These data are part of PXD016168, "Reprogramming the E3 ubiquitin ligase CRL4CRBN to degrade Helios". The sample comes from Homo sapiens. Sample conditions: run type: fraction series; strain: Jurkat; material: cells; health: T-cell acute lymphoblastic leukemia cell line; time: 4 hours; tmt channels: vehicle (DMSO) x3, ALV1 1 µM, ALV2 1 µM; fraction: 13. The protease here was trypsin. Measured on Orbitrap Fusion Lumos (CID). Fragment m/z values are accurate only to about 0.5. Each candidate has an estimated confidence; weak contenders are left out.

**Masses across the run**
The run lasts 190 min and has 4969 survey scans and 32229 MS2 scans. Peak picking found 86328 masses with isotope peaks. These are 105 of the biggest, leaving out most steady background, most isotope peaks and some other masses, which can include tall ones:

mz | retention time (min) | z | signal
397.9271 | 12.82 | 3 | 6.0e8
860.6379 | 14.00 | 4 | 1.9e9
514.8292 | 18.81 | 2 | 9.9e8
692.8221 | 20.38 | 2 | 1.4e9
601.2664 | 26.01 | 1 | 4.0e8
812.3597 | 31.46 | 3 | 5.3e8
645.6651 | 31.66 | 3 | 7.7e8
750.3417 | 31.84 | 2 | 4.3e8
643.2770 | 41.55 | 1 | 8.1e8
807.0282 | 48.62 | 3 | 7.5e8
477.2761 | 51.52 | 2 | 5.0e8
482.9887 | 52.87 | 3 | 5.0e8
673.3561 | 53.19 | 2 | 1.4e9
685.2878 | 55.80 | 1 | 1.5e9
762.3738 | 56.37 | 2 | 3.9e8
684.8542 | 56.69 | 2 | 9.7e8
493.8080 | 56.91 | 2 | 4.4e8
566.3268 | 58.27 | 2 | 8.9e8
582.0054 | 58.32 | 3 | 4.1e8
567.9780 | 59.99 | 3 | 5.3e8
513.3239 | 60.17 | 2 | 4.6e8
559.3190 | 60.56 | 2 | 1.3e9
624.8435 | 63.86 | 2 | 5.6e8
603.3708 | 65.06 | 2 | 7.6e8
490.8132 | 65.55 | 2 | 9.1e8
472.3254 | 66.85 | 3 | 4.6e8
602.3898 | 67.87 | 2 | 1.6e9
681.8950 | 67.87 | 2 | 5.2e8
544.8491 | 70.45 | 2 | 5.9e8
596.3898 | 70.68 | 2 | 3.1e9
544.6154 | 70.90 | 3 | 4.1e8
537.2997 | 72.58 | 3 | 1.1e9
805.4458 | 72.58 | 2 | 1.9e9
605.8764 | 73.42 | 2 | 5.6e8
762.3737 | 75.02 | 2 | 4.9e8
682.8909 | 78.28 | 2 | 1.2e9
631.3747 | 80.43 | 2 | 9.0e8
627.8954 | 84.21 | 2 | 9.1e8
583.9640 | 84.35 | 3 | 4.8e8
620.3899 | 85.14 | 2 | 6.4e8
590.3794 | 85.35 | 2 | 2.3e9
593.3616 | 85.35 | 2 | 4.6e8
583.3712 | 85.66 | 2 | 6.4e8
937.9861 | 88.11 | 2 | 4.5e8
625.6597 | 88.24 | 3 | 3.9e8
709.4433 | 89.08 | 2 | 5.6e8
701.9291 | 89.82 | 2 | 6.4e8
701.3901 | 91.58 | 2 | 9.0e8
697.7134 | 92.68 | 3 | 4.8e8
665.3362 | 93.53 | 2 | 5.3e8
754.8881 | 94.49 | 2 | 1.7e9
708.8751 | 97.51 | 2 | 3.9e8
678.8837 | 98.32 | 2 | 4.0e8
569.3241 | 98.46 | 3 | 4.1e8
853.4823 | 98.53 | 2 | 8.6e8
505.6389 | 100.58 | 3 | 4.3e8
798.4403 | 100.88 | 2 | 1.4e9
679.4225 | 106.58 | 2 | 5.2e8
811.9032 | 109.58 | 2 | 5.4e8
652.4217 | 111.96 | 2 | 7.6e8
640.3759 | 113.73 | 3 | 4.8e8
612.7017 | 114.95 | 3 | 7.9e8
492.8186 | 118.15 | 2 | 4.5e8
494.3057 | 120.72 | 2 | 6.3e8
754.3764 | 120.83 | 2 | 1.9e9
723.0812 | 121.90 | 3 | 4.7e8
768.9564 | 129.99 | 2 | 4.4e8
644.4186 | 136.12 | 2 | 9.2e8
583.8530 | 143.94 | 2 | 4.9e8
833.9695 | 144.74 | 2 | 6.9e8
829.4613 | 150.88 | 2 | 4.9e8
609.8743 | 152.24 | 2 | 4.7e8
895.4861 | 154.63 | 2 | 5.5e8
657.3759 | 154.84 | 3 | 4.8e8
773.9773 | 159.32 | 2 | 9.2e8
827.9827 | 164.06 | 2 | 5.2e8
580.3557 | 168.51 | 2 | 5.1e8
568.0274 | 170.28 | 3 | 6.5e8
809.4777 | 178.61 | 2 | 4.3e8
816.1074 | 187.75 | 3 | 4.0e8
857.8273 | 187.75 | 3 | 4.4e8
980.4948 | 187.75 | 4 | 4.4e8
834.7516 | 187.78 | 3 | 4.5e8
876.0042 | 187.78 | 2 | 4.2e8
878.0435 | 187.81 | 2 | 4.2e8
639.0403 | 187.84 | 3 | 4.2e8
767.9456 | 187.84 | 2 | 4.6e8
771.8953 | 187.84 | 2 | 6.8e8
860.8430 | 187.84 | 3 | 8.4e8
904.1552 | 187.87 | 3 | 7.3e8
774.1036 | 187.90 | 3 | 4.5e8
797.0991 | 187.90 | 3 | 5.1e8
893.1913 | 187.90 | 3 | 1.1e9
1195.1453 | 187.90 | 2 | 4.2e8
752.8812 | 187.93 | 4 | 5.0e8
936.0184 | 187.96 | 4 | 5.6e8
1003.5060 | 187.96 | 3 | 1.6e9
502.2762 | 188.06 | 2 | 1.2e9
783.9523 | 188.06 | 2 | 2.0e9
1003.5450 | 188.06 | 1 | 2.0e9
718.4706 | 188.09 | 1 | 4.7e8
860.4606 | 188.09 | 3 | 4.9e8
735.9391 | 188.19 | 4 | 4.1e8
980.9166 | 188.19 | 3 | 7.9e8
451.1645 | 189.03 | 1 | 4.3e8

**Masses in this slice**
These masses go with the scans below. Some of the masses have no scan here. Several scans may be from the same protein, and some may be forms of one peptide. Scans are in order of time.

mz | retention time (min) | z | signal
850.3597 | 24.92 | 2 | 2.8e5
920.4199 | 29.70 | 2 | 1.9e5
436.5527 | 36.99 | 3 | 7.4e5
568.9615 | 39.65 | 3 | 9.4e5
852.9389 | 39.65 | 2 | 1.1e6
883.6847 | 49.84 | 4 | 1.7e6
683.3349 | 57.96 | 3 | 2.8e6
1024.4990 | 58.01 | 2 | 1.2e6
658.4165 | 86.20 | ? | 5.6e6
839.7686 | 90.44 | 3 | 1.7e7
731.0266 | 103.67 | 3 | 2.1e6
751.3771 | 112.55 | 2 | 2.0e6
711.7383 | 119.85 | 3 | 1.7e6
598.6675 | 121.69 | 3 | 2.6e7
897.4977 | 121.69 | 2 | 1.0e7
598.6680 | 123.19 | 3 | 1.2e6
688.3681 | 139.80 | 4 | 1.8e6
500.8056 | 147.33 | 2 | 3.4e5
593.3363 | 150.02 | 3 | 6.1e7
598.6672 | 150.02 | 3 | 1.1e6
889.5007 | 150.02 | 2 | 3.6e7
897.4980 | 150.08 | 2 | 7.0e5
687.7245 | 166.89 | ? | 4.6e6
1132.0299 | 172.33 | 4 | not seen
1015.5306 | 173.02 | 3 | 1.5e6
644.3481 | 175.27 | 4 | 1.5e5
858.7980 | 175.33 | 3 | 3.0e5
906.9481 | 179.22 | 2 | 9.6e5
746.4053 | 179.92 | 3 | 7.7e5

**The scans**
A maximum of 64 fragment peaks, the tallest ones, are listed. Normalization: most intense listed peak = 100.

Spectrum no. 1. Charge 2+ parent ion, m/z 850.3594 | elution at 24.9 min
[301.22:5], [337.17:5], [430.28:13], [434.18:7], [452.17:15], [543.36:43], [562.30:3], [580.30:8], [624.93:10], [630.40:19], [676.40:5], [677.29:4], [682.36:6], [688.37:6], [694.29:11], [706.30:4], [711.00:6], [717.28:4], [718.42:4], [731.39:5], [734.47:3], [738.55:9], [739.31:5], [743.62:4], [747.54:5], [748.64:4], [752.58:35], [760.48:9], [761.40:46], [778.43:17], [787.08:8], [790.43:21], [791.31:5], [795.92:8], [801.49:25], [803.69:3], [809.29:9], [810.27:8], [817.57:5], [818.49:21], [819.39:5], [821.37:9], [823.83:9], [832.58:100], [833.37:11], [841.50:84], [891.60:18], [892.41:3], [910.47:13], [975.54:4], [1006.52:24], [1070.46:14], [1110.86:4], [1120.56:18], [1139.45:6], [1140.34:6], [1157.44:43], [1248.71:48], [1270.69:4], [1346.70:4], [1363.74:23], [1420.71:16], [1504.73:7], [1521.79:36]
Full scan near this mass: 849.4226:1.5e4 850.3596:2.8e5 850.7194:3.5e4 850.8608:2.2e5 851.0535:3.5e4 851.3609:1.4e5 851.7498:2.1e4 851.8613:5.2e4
Ions assigned: {"337.17": "y3", "452.17": "y4", "580.30": "y5", "694.29": "y6", "809.29": "y7", "910.47": "y8", "1070.46": "y9", "1157.44": "y10", "301.22": "b1", "430.28": "b2", "543.36": "b3", "630.40": "b4", "790.43": "b5", "891.60": "b6", "1006.52": "b7", "1120.56": "b8", "1248.71": "b9", "1363.74": "b10", "1420.71": "b11", "1521.79": "b12", "434.18": "y4-18", "562.30": "y5-18", "676.40": "y6-18", "1139.45": "y10-18", "1140.34": "y10-17", "1346.70": "b10-17", "1504.73": "b12-17", "841.50": "prec-18^2+"}
Peptide call: (tmt)-AEISC(cam)TDNQDGTC(cam), 0.99

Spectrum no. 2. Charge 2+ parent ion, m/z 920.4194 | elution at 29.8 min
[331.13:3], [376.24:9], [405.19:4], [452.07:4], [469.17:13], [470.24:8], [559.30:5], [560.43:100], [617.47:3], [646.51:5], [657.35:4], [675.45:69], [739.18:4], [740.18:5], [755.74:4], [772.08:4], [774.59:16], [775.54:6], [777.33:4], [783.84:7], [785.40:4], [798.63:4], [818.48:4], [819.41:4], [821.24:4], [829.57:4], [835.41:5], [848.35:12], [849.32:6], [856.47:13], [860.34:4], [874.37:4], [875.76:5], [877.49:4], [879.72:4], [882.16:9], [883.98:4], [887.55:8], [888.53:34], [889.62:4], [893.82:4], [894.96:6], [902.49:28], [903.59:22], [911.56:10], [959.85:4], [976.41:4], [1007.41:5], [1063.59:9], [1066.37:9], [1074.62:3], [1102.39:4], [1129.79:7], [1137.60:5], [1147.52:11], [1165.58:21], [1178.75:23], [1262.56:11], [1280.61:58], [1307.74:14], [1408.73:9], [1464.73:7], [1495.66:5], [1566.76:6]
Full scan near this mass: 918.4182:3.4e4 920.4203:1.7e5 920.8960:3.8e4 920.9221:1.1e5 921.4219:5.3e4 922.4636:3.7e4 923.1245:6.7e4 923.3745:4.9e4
Ions assigned: {"376.24": "y1", "560.43": "y3", "675.45": "y4", "774.59": "y5", "903.59": "y6", "1063.59": "y7", "1178.75": "y8", "1307.74": "y9", "1408.73": "y10", "1566.76": "y12", "777.33": "b7", "1066.37": "b9", "1165.58": "b10", "1280.61": "b11", "1464.73": "b13", "1147.52": "b10-18", "1262.56": "b11-18", "1137.60": "a10", "911.56": "prec-18^2+", "775.54": "y5 M+1"}
Peptide call: LC(cam)ASTEDC(cam)EVDPSK(tmt), 0.99

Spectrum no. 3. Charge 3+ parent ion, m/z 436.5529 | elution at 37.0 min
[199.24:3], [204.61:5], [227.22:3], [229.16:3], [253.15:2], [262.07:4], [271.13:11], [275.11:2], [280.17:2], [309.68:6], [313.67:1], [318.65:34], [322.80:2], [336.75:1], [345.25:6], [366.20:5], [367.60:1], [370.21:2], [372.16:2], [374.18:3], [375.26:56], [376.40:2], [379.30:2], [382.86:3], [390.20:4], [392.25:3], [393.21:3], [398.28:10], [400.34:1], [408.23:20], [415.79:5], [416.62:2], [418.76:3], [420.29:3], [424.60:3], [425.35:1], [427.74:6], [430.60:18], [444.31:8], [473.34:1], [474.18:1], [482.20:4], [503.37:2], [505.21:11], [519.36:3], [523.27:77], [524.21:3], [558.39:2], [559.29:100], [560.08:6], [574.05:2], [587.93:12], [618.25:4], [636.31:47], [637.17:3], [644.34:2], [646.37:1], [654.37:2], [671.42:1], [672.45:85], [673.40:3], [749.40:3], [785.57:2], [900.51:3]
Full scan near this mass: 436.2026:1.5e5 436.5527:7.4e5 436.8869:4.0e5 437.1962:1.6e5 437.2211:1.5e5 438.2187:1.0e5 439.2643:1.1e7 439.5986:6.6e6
Ions assigned: {"271.13": "y2", "408.23": "y3", "204.61": "y3^2+", "523.27": "y4", "262.07": "y4^2+", "636.31": "y5", "318.65": "y5^2+", "749.40": "y6", "375.26": "y6^2+", "482.20": "y8^2+", "345.25": "b1", "444.31": "b2", "559.29": "b3", "672.45": "b4", "785.57": "b5", "900.51": "b6", "519.36": "b7^2+", "587.93": "b8^2+", "390.20": "y3-18", "505.21": "y4-18", "618.25": "y5-18", "430.60": "prec-18^3+", "524.21": "y4 M+1", "637.17": "y5 M+1", "673.40": "b4 M+1"}
Peptide call: (tmt)-DVDIIDHHD, 0.99

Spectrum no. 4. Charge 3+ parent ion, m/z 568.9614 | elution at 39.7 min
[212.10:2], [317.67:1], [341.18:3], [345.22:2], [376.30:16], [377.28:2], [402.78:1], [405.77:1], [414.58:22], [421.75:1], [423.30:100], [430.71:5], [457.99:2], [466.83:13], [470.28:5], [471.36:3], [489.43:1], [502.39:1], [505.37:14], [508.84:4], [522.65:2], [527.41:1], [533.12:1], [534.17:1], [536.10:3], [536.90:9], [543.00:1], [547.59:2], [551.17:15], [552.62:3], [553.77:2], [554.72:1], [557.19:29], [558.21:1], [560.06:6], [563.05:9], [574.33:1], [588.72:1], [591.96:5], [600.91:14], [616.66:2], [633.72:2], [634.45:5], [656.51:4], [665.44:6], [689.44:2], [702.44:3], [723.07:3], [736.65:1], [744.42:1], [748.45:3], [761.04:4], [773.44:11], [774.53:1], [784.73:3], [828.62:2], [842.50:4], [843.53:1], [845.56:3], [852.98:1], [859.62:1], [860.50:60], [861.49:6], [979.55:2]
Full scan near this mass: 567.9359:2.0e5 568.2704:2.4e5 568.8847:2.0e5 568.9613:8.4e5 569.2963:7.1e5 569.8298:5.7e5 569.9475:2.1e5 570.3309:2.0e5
Ions assigned: {"376.30": "y1", "505.37": "y2", "634.45": "y3", "748.45": "y4", "845.56": "y5", "423.30": "y5^2+", "466.83": "y6^2+", "560.06": "y8^2+", "702.44": "b4", "773.44": "b5", "860.50": "b6", "430.71": "b6^2+", "600.91": "b9^2+", "665.44": "b10^2+", "842.50": "b6-18", "470.28": "b7-18^2+", "591.96": "b9-18^2+", "656.51": "b10-18^2+", "414.58": "y5-18^2+ or y5-17^2+", "551.17": "y8-18^2+ or y8-17^2+", "563.05": "prec-18^3+", "377.28": "y1 M+1", "774.53": "b5 M+1", "843.53": "b6-18 M+1", "861.49": "b6 M+1"}
Peptide call: (tmt)-LDEDASPNEEK(tmt), 0.99

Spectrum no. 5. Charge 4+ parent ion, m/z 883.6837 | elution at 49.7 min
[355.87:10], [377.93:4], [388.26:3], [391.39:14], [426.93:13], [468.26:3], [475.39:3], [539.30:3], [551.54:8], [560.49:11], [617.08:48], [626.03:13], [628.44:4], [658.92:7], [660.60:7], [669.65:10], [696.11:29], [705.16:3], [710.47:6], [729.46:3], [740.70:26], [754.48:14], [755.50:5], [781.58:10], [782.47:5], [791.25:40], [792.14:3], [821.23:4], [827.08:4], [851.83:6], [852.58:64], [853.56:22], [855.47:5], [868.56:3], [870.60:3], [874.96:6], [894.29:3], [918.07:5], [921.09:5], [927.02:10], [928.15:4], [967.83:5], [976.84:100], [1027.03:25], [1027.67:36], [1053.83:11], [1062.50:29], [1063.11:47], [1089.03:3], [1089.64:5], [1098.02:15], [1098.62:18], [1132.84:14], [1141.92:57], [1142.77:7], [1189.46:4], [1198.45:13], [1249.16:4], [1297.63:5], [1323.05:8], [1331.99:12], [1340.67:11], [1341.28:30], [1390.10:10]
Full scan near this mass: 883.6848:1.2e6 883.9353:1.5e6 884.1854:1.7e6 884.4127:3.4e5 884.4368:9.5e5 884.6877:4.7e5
Ions assigned: {"560.49": "y4", "754.48": "y6", "377.93": "y6^2+", "855.47": "y7", "976.84": "y18^2+", "1062.50": "y20^2+", "1098.02": "y21^2+", "1198.45": "y23^2+", "1340.67": "y26^2+", "388.26": "b2", "710.47": "b6", "355.87": "b6^2+", "781.58": "b7", "391.39": "b7^2+", "852.58": "b8", "426.93": "b8^2+", "626.03": "b12^2+", "669.65": "b13^2+", "791.25": "b16^2+", "1390.10": "b28^2+", "1053.83": "y20-18^2+", "1132.84": "y22-18^2+", "1331.99": "y26-18^2+", "1141.92": "y22^2+ or y10", "755.50": "y6 M+1", "782.47": "b7 M+1", "853.56": "b8 M+1"}
Peptide call: (tmt)-SAPPAGAAPSTLSAATPGTSEDHSQSATPPEQQR, 0.90

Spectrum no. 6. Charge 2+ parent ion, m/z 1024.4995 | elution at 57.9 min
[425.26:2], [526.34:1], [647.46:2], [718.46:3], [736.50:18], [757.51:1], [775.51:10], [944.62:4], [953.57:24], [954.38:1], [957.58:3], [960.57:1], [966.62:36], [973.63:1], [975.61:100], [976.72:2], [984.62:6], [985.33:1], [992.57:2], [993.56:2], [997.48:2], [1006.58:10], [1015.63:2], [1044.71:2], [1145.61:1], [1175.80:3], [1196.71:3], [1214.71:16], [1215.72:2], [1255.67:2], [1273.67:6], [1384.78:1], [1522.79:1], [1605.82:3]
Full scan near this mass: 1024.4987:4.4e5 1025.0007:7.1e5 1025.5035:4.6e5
Ions assigned: {"425.26": "y3", "526.34": "y4", "736.50": "y6", "1273.67": "y11", "647.46": "b4", "775.51": "b5", "973.63": "b7", "1044.71": "b8", "1522.79": "b12", "718.46": "y6-18", "1175.80": "y11-98", "1255.67": "y11-18", "757.51": "b5-18", "1214.71": "b10-98", "1605.82": "b13-18", "975.61": "prec-98^2+", "1215.72": "b10-98 M+1"}
Peptide call: (tmt)-TSQTQPTATS(ph)PLTSYR, 0.95

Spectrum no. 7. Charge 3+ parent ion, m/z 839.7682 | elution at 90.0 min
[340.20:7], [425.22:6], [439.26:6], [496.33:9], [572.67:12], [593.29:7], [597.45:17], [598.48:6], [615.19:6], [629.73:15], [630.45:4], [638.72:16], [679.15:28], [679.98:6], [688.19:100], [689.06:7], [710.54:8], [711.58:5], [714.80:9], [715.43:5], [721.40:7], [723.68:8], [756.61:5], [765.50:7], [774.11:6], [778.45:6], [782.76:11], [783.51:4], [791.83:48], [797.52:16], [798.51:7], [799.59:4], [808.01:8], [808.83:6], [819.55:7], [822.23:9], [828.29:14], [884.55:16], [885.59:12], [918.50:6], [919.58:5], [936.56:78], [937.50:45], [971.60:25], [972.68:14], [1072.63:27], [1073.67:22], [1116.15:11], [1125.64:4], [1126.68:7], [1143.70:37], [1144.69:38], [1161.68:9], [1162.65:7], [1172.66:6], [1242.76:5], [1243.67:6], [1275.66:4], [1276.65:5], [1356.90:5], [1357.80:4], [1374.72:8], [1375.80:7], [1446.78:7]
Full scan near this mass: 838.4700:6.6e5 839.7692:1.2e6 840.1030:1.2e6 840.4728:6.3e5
Ions assigned: {"425.22": "y3", "496.33": "y4", "597.45": "y5", "710.54": "y6", "797.52": "y7", "884.55": "y8", "971.60": "y9", "1072.63": "y10", "1143.70": "y11", "572.67": "y11^2+", "1242.76": "y12", "1356.90": "y13", "791.83": "y15^2+", "593.29": "b3", "721.40": "b4", "778.45": "b5", "936.56": "b7", "1161.68": "b9", "1275.66": "b10", "1374.72": "b11", "688.19": "b11^2+", "723.68": "b12^2+", "774.11": "b13^2+", "1125.64": "y11-18", "1126.68": "y11-17", "918.50": "b7-18", "1144.69": "b9-17", "679.15": "y13^2+ or b11-18^2+", "714.80": "y21^3+ or b12-18^2+", "598.48": "y5 M+1", "798.51": "y7 M+1", "937.50": "b7 M+1", "972.68": "y9 M+1", "1073.67": "y10 M+1", "1162.65": "b9 M+1", "1357.80": "y13 M+1", "1375.80": "b11 M+1"}
Peptide call: (tmt)-FSEQGGTPQNVATSSSLTAHLR, 0.99

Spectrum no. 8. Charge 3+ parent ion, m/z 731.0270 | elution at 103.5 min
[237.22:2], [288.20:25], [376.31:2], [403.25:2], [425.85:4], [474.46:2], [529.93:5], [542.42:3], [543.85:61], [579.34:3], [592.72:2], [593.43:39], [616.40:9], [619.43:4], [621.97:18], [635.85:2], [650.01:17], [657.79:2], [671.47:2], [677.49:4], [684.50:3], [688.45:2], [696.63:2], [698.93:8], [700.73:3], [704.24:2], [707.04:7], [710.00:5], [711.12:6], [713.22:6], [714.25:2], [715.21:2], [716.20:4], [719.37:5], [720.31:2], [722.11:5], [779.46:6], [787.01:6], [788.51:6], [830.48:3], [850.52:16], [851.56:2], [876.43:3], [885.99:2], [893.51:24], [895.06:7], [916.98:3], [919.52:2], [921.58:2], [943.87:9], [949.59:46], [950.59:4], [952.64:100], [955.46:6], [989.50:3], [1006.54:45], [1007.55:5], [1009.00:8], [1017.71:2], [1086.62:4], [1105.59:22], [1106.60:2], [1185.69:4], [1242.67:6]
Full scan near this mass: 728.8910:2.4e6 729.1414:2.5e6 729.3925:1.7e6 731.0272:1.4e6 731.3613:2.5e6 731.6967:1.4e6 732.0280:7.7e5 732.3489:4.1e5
Ions assigned: {"288.20": "y2", "403.25": "y3", "619.43": "y5", "893.51": "y7", "1006.54": "y8", "1105.59": "y9", "1242.67": "y10", "621.97": "y10^2+", "671.47": "y11^2+", "707.04": "y12^2+", "788.51": "y13^2+", "916.98": "y16^2+", "616.40": "b4", "779.46": "b5", "850.52": "b6", "949.59": "b7", "1086.62": "b8", "543.85": "b8^2+", "1185.69": "b9", "593.43": "b9^2+", "650.01": "b10^2+", "787.01": "b12^2+", "830.48": "b13^2+", "895.06": "b14^2+", "952.64": "b15^2+", "1009.00": "b16^2+", "876.43": "y7-17", "989.50": "y8-17", "943.87": "b15-18^2+ or b15-17^2+", "851.56": "b6 M+1", "950.59": "b7 M+1", "1007.55": "y8 M+1", "1106.60": "y9 M+1"}
Peptide call: (tmt)-EAGEYAVHVLC(cam)NSEDIR, 0.99

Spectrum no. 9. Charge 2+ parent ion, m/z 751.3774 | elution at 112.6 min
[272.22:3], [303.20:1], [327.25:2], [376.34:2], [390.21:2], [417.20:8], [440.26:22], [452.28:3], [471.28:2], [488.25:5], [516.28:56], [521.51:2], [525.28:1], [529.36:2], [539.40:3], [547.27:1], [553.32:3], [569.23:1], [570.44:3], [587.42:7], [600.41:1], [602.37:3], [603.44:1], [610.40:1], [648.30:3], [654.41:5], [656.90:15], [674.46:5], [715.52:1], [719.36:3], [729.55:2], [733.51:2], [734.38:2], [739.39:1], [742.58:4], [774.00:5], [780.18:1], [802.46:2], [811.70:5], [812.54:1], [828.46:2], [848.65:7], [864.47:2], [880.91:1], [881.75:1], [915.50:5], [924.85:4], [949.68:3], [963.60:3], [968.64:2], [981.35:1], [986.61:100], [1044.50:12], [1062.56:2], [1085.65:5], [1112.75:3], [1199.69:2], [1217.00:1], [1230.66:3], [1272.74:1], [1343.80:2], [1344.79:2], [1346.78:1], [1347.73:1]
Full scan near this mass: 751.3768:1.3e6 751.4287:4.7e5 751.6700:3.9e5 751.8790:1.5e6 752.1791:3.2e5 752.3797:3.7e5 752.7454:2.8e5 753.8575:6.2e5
Ions assigned: {"272.22": "y2", "440.26": "y4", "587.42": "y5", "674.46": "y6", "986.61": "y9", "1085.65": "y10", "1199.69": "y11", "656.90": "y12^2+", "417.20": "b3", "516.28": "b4", "828.46": "b7", "915.50": "b8", "1062.56": "b9", "1230.66": "b11", "570.44": "y5-17", "1044.50": "b9-18", "488.25": "a4", "742.58": "prec-18^2+"}
Peptide call: (ac)-M(ox)LNVPSQSFPAPR, 0.99

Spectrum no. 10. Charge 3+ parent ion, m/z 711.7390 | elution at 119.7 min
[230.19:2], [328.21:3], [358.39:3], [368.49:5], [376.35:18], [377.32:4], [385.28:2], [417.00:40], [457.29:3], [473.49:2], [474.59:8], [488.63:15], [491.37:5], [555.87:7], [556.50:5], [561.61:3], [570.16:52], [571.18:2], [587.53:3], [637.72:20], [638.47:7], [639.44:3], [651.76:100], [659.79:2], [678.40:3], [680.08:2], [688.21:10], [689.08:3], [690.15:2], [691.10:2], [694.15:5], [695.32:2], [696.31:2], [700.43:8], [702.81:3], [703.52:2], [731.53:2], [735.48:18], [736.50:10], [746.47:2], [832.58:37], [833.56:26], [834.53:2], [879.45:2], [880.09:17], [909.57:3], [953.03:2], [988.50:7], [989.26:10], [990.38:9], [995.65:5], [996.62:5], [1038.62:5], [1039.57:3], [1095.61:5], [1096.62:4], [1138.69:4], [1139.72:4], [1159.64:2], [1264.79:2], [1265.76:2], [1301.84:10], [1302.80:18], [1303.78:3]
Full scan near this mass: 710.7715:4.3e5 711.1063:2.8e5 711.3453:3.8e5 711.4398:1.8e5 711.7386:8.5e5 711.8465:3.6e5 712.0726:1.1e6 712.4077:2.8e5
Ions assigned: {"376.35": "y1", "491.37": "y2", "735.48": "y4", "368.49": "y4^2+", "832.58": "y5", "417.00": "y5^2+", "995.65": "y6", "587.53": "b1", "488.63": "b4^2+", "1138.69": "b5", "570.16": "b5^2+", "1301.84": "b6", "651.76": "b6^2+", "377.32": "y1 M+1", "736.50": "y4 M+1", "833.56": "y5 M+1"}
Peptide call: (tmt)-K(tmt)QPYYYPPFDK(tmt), 0.99

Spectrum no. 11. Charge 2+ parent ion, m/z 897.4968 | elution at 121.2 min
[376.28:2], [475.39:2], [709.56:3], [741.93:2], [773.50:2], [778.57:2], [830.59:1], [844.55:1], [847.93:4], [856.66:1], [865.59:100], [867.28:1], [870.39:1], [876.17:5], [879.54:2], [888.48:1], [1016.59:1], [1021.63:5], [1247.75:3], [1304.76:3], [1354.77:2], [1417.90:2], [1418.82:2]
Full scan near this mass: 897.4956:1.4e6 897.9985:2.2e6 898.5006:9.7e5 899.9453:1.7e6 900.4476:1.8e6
Ions assigned: {"376.28": "y1", "475.39": "y2", "778.57": "y5", "1021.63": "y8", "1247.75": "y10", "1304.76": "y11", "1417.90": "y12", "709.56": "y12^2+", "773.50": "b5", "830.59": "b6", "1016.59": "b8", "1418.82": "b12"}
Peptide call: (tmt)-M(ox)LGPEGGEGFVVK(tmt), 0.90

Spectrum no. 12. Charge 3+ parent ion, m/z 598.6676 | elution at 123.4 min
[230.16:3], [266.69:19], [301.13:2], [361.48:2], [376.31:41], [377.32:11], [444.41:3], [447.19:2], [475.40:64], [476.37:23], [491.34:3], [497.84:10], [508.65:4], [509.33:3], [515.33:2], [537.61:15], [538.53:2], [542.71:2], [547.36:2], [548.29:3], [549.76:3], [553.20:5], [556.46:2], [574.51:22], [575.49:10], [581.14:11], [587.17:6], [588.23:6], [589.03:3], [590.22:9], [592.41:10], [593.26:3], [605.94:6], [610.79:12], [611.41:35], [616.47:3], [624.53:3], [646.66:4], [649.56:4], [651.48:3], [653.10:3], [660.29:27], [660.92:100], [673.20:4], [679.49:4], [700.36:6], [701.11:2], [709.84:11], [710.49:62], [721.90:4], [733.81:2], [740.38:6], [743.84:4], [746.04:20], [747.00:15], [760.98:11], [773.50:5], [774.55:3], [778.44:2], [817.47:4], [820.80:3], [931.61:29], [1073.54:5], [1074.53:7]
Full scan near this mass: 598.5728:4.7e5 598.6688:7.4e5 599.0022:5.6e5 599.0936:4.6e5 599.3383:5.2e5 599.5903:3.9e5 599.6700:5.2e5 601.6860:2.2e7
Same neutral mass as scan 11, at another charge, but 2 min later. Shared peaks include that scan's b5, y1, y2 and y5.
Ions assigned: {"376.31": "y1", "475.40": "y2", "574.51": "y3", "778.44": "y5", "624.53": "y10^2+", "653.10": "y11^2+", "547.36": "b3", "773.50": "b5", "444.41": "b7^2+", "1073.54": "b9", "537.61": "b9^2+", "610.79": "b10^2+", "660.29": "b11^2+", "556.46": "y3-18", "709.84": "b12^2+ or y12^2+", "476.37": "y2 M+1", "575.49": "y3 M+1", "774.55": "b5 M+1"}
Peptide call: (tmt)-M(ox)LGPEGGEGFVVK(tmt), 0.99

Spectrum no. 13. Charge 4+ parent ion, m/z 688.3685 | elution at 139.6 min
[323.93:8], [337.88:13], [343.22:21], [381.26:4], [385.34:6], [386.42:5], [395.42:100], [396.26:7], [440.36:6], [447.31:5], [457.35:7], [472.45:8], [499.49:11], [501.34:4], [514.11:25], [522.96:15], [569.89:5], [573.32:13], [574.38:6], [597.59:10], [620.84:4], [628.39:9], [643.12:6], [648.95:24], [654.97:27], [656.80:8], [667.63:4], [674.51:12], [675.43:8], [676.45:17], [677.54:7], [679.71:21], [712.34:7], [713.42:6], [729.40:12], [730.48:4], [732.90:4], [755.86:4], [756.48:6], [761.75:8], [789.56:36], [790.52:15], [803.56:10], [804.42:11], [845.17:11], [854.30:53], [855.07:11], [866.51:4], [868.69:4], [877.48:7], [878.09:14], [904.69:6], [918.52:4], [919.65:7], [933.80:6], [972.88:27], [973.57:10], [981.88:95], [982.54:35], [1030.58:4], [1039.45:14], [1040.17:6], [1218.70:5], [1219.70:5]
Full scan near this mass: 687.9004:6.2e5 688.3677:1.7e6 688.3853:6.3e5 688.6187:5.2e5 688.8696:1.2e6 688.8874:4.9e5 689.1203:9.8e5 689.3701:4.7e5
Ions assigned: {"385.34": "y3", "628.39": "y6", "729.40": "y7", "866.51": "y8", "499.49": "y9^2+", "755.86": "y14^2+", "854.30": "y16^2+", "904.69": "y17^2+", "981.88": "y19^2+", "654.97": "y19^3+", "1039.45": "y20^2+", "803.56": "y23^3+", "343.22": "b1", "440.36": "b2", "674.51": "b4", "337.88": "b4^2+", "789.56": "b5", "395.42": "b5^2+", "472.45": "b7^2+", "522.96": "b8^2+", "620.84": "b10^2+", "877.48": "b15^2+", "845.17": "y16-18^2+", "514.11": "y4 or b8-18^2+", "730.48": "y7 M+1", "790.52": "b5 M+1"}
Peptide call: (tmt)-LPPHDPGTPVLSVVDMHTGGEPLR, 0.99

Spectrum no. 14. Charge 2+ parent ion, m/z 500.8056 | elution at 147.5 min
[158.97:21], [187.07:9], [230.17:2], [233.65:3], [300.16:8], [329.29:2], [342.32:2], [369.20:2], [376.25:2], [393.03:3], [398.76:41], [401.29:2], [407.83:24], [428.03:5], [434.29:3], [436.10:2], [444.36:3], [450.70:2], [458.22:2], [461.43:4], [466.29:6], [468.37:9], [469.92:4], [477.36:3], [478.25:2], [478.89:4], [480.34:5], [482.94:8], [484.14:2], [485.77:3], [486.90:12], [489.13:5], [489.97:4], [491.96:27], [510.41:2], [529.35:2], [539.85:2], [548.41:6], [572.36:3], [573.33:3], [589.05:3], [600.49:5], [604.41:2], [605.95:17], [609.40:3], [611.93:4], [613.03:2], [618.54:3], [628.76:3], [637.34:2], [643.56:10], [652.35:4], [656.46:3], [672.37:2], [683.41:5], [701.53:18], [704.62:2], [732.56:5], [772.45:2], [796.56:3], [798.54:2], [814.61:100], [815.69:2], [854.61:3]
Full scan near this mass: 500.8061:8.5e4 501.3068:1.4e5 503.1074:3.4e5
Ions assigned: no ion series assigned
Peptide call: no peptide assigned

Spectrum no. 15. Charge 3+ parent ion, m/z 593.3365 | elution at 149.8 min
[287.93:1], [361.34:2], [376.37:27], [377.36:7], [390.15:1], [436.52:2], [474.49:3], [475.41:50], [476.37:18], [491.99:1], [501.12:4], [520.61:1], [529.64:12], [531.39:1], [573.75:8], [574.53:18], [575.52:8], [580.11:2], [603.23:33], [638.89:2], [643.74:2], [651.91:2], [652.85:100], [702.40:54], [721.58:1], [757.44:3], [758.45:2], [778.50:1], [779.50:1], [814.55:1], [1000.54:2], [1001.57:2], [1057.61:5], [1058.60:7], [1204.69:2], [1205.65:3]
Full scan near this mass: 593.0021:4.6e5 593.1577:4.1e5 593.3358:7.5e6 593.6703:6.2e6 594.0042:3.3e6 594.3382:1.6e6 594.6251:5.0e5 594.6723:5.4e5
Relative to scan 11, the neutral mass is about 15.99 Da lighter. Recurring here: that scan's y1 and y2. Moved by the same mass: that scan's b5 to 757.44, b6 to 814.55, b8 to 1000.54.
Ions assigned: {"376.37": "y1", "475.41": "y2", "574.53": "y3", "721.58": "y4", "361.34": "b1", "531.39": "b3", "757.44": "b5", "814.55": "b6", "436.52": "b7^2+", "1000.54": "b8", "501.12": "b8^2+", "1057.61": "b9", "529.64": "b9^2+", "1204.69": "b10", "603.23": "b10^2+", "377.36": "y1 M+1", "476.37": "y2 M+1", "575.52": "y3 M+1"}
Peptide call: (tmt)-MLGPEGGEGFVVK(tmt), 0.99

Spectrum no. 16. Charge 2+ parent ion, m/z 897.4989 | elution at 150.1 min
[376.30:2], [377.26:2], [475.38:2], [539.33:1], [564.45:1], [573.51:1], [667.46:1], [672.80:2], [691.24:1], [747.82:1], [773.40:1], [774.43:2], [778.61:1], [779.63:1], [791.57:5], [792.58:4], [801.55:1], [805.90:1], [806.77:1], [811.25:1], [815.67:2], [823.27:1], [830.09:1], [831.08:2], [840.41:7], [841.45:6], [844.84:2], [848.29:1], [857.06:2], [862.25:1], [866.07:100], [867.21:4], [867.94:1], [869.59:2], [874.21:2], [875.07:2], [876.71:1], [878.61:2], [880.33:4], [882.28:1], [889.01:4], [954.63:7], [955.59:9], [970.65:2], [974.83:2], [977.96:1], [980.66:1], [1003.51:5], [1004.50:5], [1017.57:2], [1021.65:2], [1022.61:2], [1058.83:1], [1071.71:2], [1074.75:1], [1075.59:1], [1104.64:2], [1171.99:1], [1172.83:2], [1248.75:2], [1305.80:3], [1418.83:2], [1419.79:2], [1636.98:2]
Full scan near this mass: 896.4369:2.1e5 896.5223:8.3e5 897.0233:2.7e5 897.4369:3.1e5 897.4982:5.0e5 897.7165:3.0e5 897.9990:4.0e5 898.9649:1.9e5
Ions assigned: {"376.30": "y1", "1418.83": "b12", "1003.51": "y8-18", "1004.50": "y8-17", "1419.79": "b12 M+1"}
Peptide call: (tmt)-M(ox)LGPEGGEGFVVK(tmt), 0.90

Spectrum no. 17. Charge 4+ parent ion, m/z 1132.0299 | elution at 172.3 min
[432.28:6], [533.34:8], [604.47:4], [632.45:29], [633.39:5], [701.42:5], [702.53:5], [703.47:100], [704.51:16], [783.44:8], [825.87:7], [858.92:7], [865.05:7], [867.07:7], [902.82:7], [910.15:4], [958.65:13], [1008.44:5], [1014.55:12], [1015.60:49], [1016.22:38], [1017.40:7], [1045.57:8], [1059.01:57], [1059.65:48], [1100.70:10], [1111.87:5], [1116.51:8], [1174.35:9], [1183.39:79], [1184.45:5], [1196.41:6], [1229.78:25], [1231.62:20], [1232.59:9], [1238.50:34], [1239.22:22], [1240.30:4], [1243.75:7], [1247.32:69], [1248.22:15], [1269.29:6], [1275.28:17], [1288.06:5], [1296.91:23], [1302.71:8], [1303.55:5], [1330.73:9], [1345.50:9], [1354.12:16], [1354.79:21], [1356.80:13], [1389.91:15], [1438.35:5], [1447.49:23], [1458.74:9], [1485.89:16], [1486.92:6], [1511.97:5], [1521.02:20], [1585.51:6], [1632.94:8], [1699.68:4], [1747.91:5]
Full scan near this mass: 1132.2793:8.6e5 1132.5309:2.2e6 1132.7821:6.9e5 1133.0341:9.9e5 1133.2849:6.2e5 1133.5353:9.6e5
Ions assigned: {"701.42": "y4", "867.07": "y12^2+", "1059.01": "y16^2+", "1183.39": "y18^2+", "1247.32": "y19^2+", "1296.91": "y20^2+", "1354.12": "y21^2+", "1389.91": "y22^2+", "1447.49": "y23^2+", "1521.02": "y24^2+", "1014.55": "y24^3+", "1585.51": "y25^2+", "1275.28": "y32^3+", "432.28": "b2", "533.34": "b3", "632.45": "b4", "703.47": "b5", "958.65": "b8", "1015.60": "b9", "1243.75": "b11", "1356.80": "b12", "1485.89": "b13", "1632.94": "b14", "1747.91": "b15", "1174.35": "y18-18^2+", "1438.35": "y23-18^2+", "604.47": "a4", "1100.70": "a10", "633.39": "b4 M+1", "704.51": "b5 M+1", "1486.92": "b13 M+1"}
Peptide call: (tmt)-SDTVAPGTGIDLEFDADVQTM(ox)SPEASEYETC(cam)YVTSHK(tmt), 0.99

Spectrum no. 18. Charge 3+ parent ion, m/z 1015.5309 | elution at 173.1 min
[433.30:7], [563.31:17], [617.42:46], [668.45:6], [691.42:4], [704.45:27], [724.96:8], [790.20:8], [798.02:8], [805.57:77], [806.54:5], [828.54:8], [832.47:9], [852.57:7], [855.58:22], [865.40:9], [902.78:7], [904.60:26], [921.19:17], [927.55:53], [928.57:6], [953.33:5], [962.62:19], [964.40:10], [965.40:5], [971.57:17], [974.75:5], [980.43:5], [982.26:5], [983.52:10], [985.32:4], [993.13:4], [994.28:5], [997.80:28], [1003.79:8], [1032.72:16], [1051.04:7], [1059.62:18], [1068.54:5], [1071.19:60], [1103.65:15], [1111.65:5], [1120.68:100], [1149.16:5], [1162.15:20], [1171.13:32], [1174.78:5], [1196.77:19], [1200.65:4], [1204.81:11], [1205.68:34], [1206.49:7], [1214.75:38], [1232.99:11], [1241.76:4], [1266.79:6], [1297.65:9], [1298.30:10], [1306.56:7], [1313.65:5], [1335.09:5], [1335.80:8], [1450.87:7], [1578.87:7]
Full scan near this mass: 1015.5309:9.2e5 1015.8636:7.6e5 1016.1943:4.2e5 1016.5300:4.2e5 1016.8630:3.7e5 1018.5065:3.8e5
Ions assigned: {"433.30": "y2", "617.42": "y4", "704.45": "y5", "805.57": "y6", "904.60": "y7", "1032.72": "y8", "1103.65": "y9", "1204.81": "y10", "1450.87": "y12", "1578.87": "y13", "790.20": "y13^2+", "1059.62": "y18^2+", "1241.76": "y21^2+", "563.31": "b3", "691.42": "b4", "828.54": "b5", "927.55": "b6", "1266.79": "b9", "798.02": "b12^2+", "855.58": "b13^2+", "921.19": "b14^2+", "971.57": "b15^2+", "1071.19": "b17^2+", "1120.68": "b18^2+", "1171.13": "b19^2+", "1214.75": "b20^2+", "724.96": "b11-18^2+", "962.62": "b15-18^2+", "1111.65": "b18-18^2+", "1162.15": "b19-18^2+", "1205.68": "b20-18^2+", "1297.65": "b22-18^2+", "806.54": "y6 M+1", "928.57": "b6 M+1"}
Peptide call: (tmt)-FADQHVPEISIQDMTAQVTSPSGK(tmt), 0.99

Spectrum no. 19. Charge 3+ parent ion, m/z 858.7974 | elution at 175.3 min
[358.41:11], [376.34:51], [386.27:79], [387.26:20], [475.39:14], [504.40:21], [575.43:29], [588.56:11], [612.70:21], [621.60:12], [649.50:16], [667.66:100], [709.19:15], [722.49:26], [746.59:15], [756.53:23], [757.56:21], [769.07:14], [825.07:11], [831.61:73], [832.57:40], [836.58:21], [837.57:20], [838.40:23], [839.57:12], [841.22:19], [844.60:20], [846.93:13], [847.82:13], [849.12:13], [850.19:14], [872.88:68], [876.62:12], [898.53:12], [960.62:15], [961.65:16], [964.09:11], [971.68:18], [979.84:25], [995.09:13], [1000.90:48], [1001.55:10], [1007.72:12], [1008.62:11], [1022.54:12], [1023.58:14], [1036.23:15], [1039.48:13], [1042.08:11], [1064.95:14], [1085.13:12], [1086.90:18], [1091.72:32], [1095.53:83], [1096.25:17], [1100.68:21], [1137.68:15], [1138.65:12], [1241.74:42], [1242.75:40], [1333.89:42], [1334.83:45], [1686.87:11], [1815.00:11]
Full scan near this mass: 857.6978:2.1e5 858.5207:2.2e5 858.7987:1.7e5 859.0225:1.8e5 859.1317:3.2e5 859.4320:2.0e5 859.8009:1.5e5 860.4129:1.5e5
Ions assigned: {"376.34": "y1", "504.40": "y2", "575.43": "y3", "722.49": "y4", "836.58": "y5", "1022.54": "y6", "1137.68": "y7", "1333.89": "y9", "667.66": "y9^2+", "872.88": "y13^2+", "1095.53": "y18^2+", "386.27": "b2", "831.61": "b7", "1241.74": "b11", "621.60": "b11^2+", "1000.90": "b17^2+", "1036.23": "b18^2+", "756.53": "b6-18", "1007.72": "b9-18", "649.50": "a5", "358.41": "a2 or y1-18", "387.26": "b2 M+1", "832.57": "b7 M+1", "1138.65": "y7 M+1", "1242.75": "b11 M+1"}
Peptide call: (tmt)-GVPPPPGPPSEPVDWNFAQK(tmt), 0.99

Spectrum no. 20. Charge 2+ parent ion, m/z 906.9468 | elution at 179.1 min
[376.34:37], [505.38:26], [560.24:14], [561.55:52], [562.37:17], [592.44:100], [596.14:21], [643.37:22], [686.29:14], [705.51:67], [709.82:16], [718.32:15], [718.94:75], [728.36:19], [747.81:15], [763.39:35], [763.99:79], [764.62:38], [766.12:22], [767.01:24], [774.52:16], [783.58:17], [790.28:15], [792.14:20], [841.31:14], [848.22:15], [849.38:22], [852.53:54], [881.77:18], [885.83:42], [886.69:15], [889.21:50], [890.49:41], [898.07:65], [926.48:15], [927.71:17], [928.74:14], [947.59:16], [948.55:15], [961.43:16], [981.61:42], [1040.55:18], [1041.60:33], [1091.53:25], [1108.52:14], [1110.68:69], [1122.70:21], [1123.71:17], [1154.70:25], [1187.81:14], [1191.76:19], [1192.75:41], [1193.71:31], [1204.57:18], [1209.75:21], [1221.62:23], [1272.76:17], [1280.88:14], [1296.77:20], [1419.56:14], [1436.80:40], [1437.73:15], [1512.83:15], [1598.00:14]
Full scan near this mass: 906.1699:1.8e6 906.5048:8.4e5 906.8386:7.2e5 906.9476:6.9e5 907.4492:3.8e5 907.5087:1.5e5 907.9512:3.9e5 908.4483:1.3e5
Ions assigned: {"376.34": "y1", "505.38": "y2", "592.44": "y3", "705.51": "y4", "852.53": "y5", "981.61": "y6", "1110.68": "y7", "1209.75": "y8", "1296.77": "y9", "1512.83": "y11", "961.43": "b8", "1108.52": "b9", "1221.62": "b10", "1191.76": "y8-18", "686.29": "b6-17", "1091.53": "b9-17", "1204.57": "b10-17", "898.07": "prec-18^2+"}
Peptide call: WNTDSVEEFLSEK(tmt), 0.99

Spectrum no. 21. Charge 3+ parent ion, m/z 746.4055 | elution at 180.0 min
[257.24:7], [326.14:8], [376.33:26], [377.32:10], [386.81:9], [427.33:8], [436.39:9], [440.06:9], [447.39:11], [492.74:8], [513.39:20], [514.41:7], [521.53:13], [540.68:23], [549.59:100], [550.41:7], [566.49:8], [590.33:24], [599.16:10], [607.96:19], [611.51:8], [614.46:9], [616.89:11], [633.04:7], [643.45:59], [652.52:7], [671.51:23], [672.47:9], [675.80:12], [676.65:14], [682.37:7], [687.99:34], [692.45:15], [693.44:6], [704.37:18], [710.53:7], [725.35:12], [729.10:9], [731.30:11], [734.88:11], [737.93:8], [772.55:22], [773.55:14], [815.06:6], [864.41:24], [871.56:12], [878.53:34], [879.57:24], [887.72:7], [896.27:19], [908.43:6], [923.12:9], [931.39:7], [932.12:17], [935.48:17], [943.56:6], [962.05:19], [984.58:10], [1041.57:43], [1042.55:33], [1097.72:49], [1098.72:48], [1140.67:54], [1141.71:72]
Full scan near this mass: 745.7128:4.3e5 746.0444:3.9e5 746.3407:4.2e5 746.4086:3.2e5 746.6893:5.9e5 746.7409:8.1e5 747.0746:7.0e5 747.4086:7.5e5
Ions assigned: {"376.33": "y1", "513.39": "y2", "257.24": "y2^2+", "614.46": "y3", "671.51": "y4", "772.55": "y5", "386.81": "y5^2+", "871.56": "y6", "436.39": "y6^2+", "1097.72": "y8", "549.59": "y8^2+", "599.16": "y9^2+", "692.45": "b4", "878.53": "b5", "1041.57": "b6", "521.53": "b6^2+", "1140.67": "b7", "931.39": "b14^2+", "514.41": "y2 M+1", "672.47": "y4 M+1", "693.44": "b4 M+1", "879.57": "b5 M+1", "1042.55": "b6 M+1"}
Peptide call: (tmt)-TFS(fo)VWYVPEVTGTHK(tmt), 0.55 / (tmt)-T(fo)FSVWYVPEVTGTHK(tmt), 0.35
The site of the modification is ambiguous.

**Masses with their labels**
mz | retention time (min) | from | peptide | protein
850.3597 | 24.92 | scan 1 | (tmt)-AEISC(cam)TDNQDGTC(cam) | FLNA
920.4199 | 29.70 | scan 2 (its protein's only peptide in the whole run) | LC(cam)ASTEDC(cam)EVDPSK(tmt) | RASAL3 (rests on one peptide)
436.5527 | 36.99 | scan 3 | (tmt)-DVDIIDHHD | FLNA
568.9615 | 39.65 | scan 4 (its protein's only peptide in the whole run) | (tmt)-LDEDASPNEEK(tmt) | KLC2 (rests on one peptide)
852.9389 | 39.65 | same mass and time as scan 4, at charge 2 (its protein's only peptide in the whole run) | (tmt)-LDEDASPNEEK(tmt) | KLC2 (rests on one peptide)
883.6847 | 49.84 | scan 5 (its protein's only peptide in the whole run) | (tmt)-SAPPAGAAPSTLSAATPGTSEDHSQSATPPEQQR | HOXC4 (rests on one peptide)
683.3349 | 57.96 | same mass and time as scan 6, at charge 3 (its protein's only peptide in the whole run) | (tmt)-TSQTQPTATS(ph)PLTSYR | RASAL3 (rests on one peptide)
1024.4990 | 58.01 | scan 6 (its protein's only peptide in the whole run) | (tmt)-TSQTQPTATS(ph)PLTSYR | RASAL3 (rests on one peptide)
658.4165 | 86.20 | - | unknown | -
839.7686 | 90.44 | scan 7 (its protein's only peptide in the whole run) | (tmt)-FSEQGGTPQNVATSSSLTAHLR | ANAPC1 (rests on one peptide)
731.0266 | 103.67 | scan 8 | (tmt)-EAGEYAVHVLC(cam)NSEDIR | FLNA
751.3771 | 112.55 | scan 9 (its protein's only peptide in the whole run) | (ac)-M(ox)LNVPSQSFPAPR | CYB5R4 (rests on one peptide)
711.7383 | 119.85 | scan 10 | (tmt)-K(tmt)QPYYYPPFDK(tmt) | PIK3CB
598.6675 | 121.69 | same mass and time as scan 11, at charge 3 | (tmt)-M(ox)LGPEGGEGFVVK(tmt) | HNRNPF
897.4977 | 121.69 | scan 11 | (tmt)-M(ox)LGPEGGEGFVVK(tmt) | HNRNPF
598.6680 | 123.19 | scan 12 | (tmt)-M(ox)LGPEGGEGFVVK(tmt) | HNRNPF
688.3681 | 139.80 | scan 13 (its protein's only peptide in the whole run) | (tmt)-LPPHDPGTPVLSVVDMHTGGEPLR | L3HYPDH (rests on one peptide)
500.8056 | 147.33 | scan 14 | unknown | -
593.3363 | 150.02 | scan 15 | (tmt)-MLGPEGGEGFVVK(tmt) | HNRNPF
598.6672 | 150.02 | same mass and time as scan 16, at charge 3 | (tmt)-M(ox)LGPEGGEGFVVK(tmt) | HNRNPF
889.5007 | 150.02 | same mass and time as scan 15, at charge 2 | (tmt)-MLGPEGGEGFVVK(tmt) | HNRNPF
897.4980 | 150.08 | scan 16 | (tmt)-M(ox)LGPEGGEGFVVK(tmt) | HNRNPF
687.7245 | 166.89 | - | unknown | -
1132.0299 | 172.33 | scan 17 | (tmt)-SDTVAPGTGIDLEFDADVQTM(ox)SPEASEYETC(cam)YVTSHK(tmt) | CSTF1
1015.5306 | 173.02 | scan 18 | (tmt)-FADQHVPEISIQDMTAQVTSPSGK(tmt) | a variant or close relative of FLNA
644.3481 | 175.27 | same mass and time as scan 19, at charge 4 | (tmt)-GVPPPPGPPSEPVDWNFAQK(tmt) | KIF1C
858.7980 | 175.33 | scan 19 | (tmt)-GVPPPPGPPSEPVDWNFAQK(tmt) | KIF1C
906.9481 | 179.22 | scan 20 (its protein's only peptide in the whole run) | WNTDSVEEFLSEK(tmt) | SELENOF (rests on one peptide)
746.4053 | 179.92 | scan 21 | (tmt)-TFS(fo)VWYVPEVTGTHK(tmt) (site uncertain) | FLNA

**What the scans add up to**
- Scans 1, 3, 8, 18 and 21: 5 peptides of Filamin-A (FLNA, P21333) or of its close relatives.
- Scans 2 and 6: 2 peptides of RAS protein activator like-3 (RASAL3, Q86YV0). These scans cover residues 9-24 and 532-545 of its 1011 residues.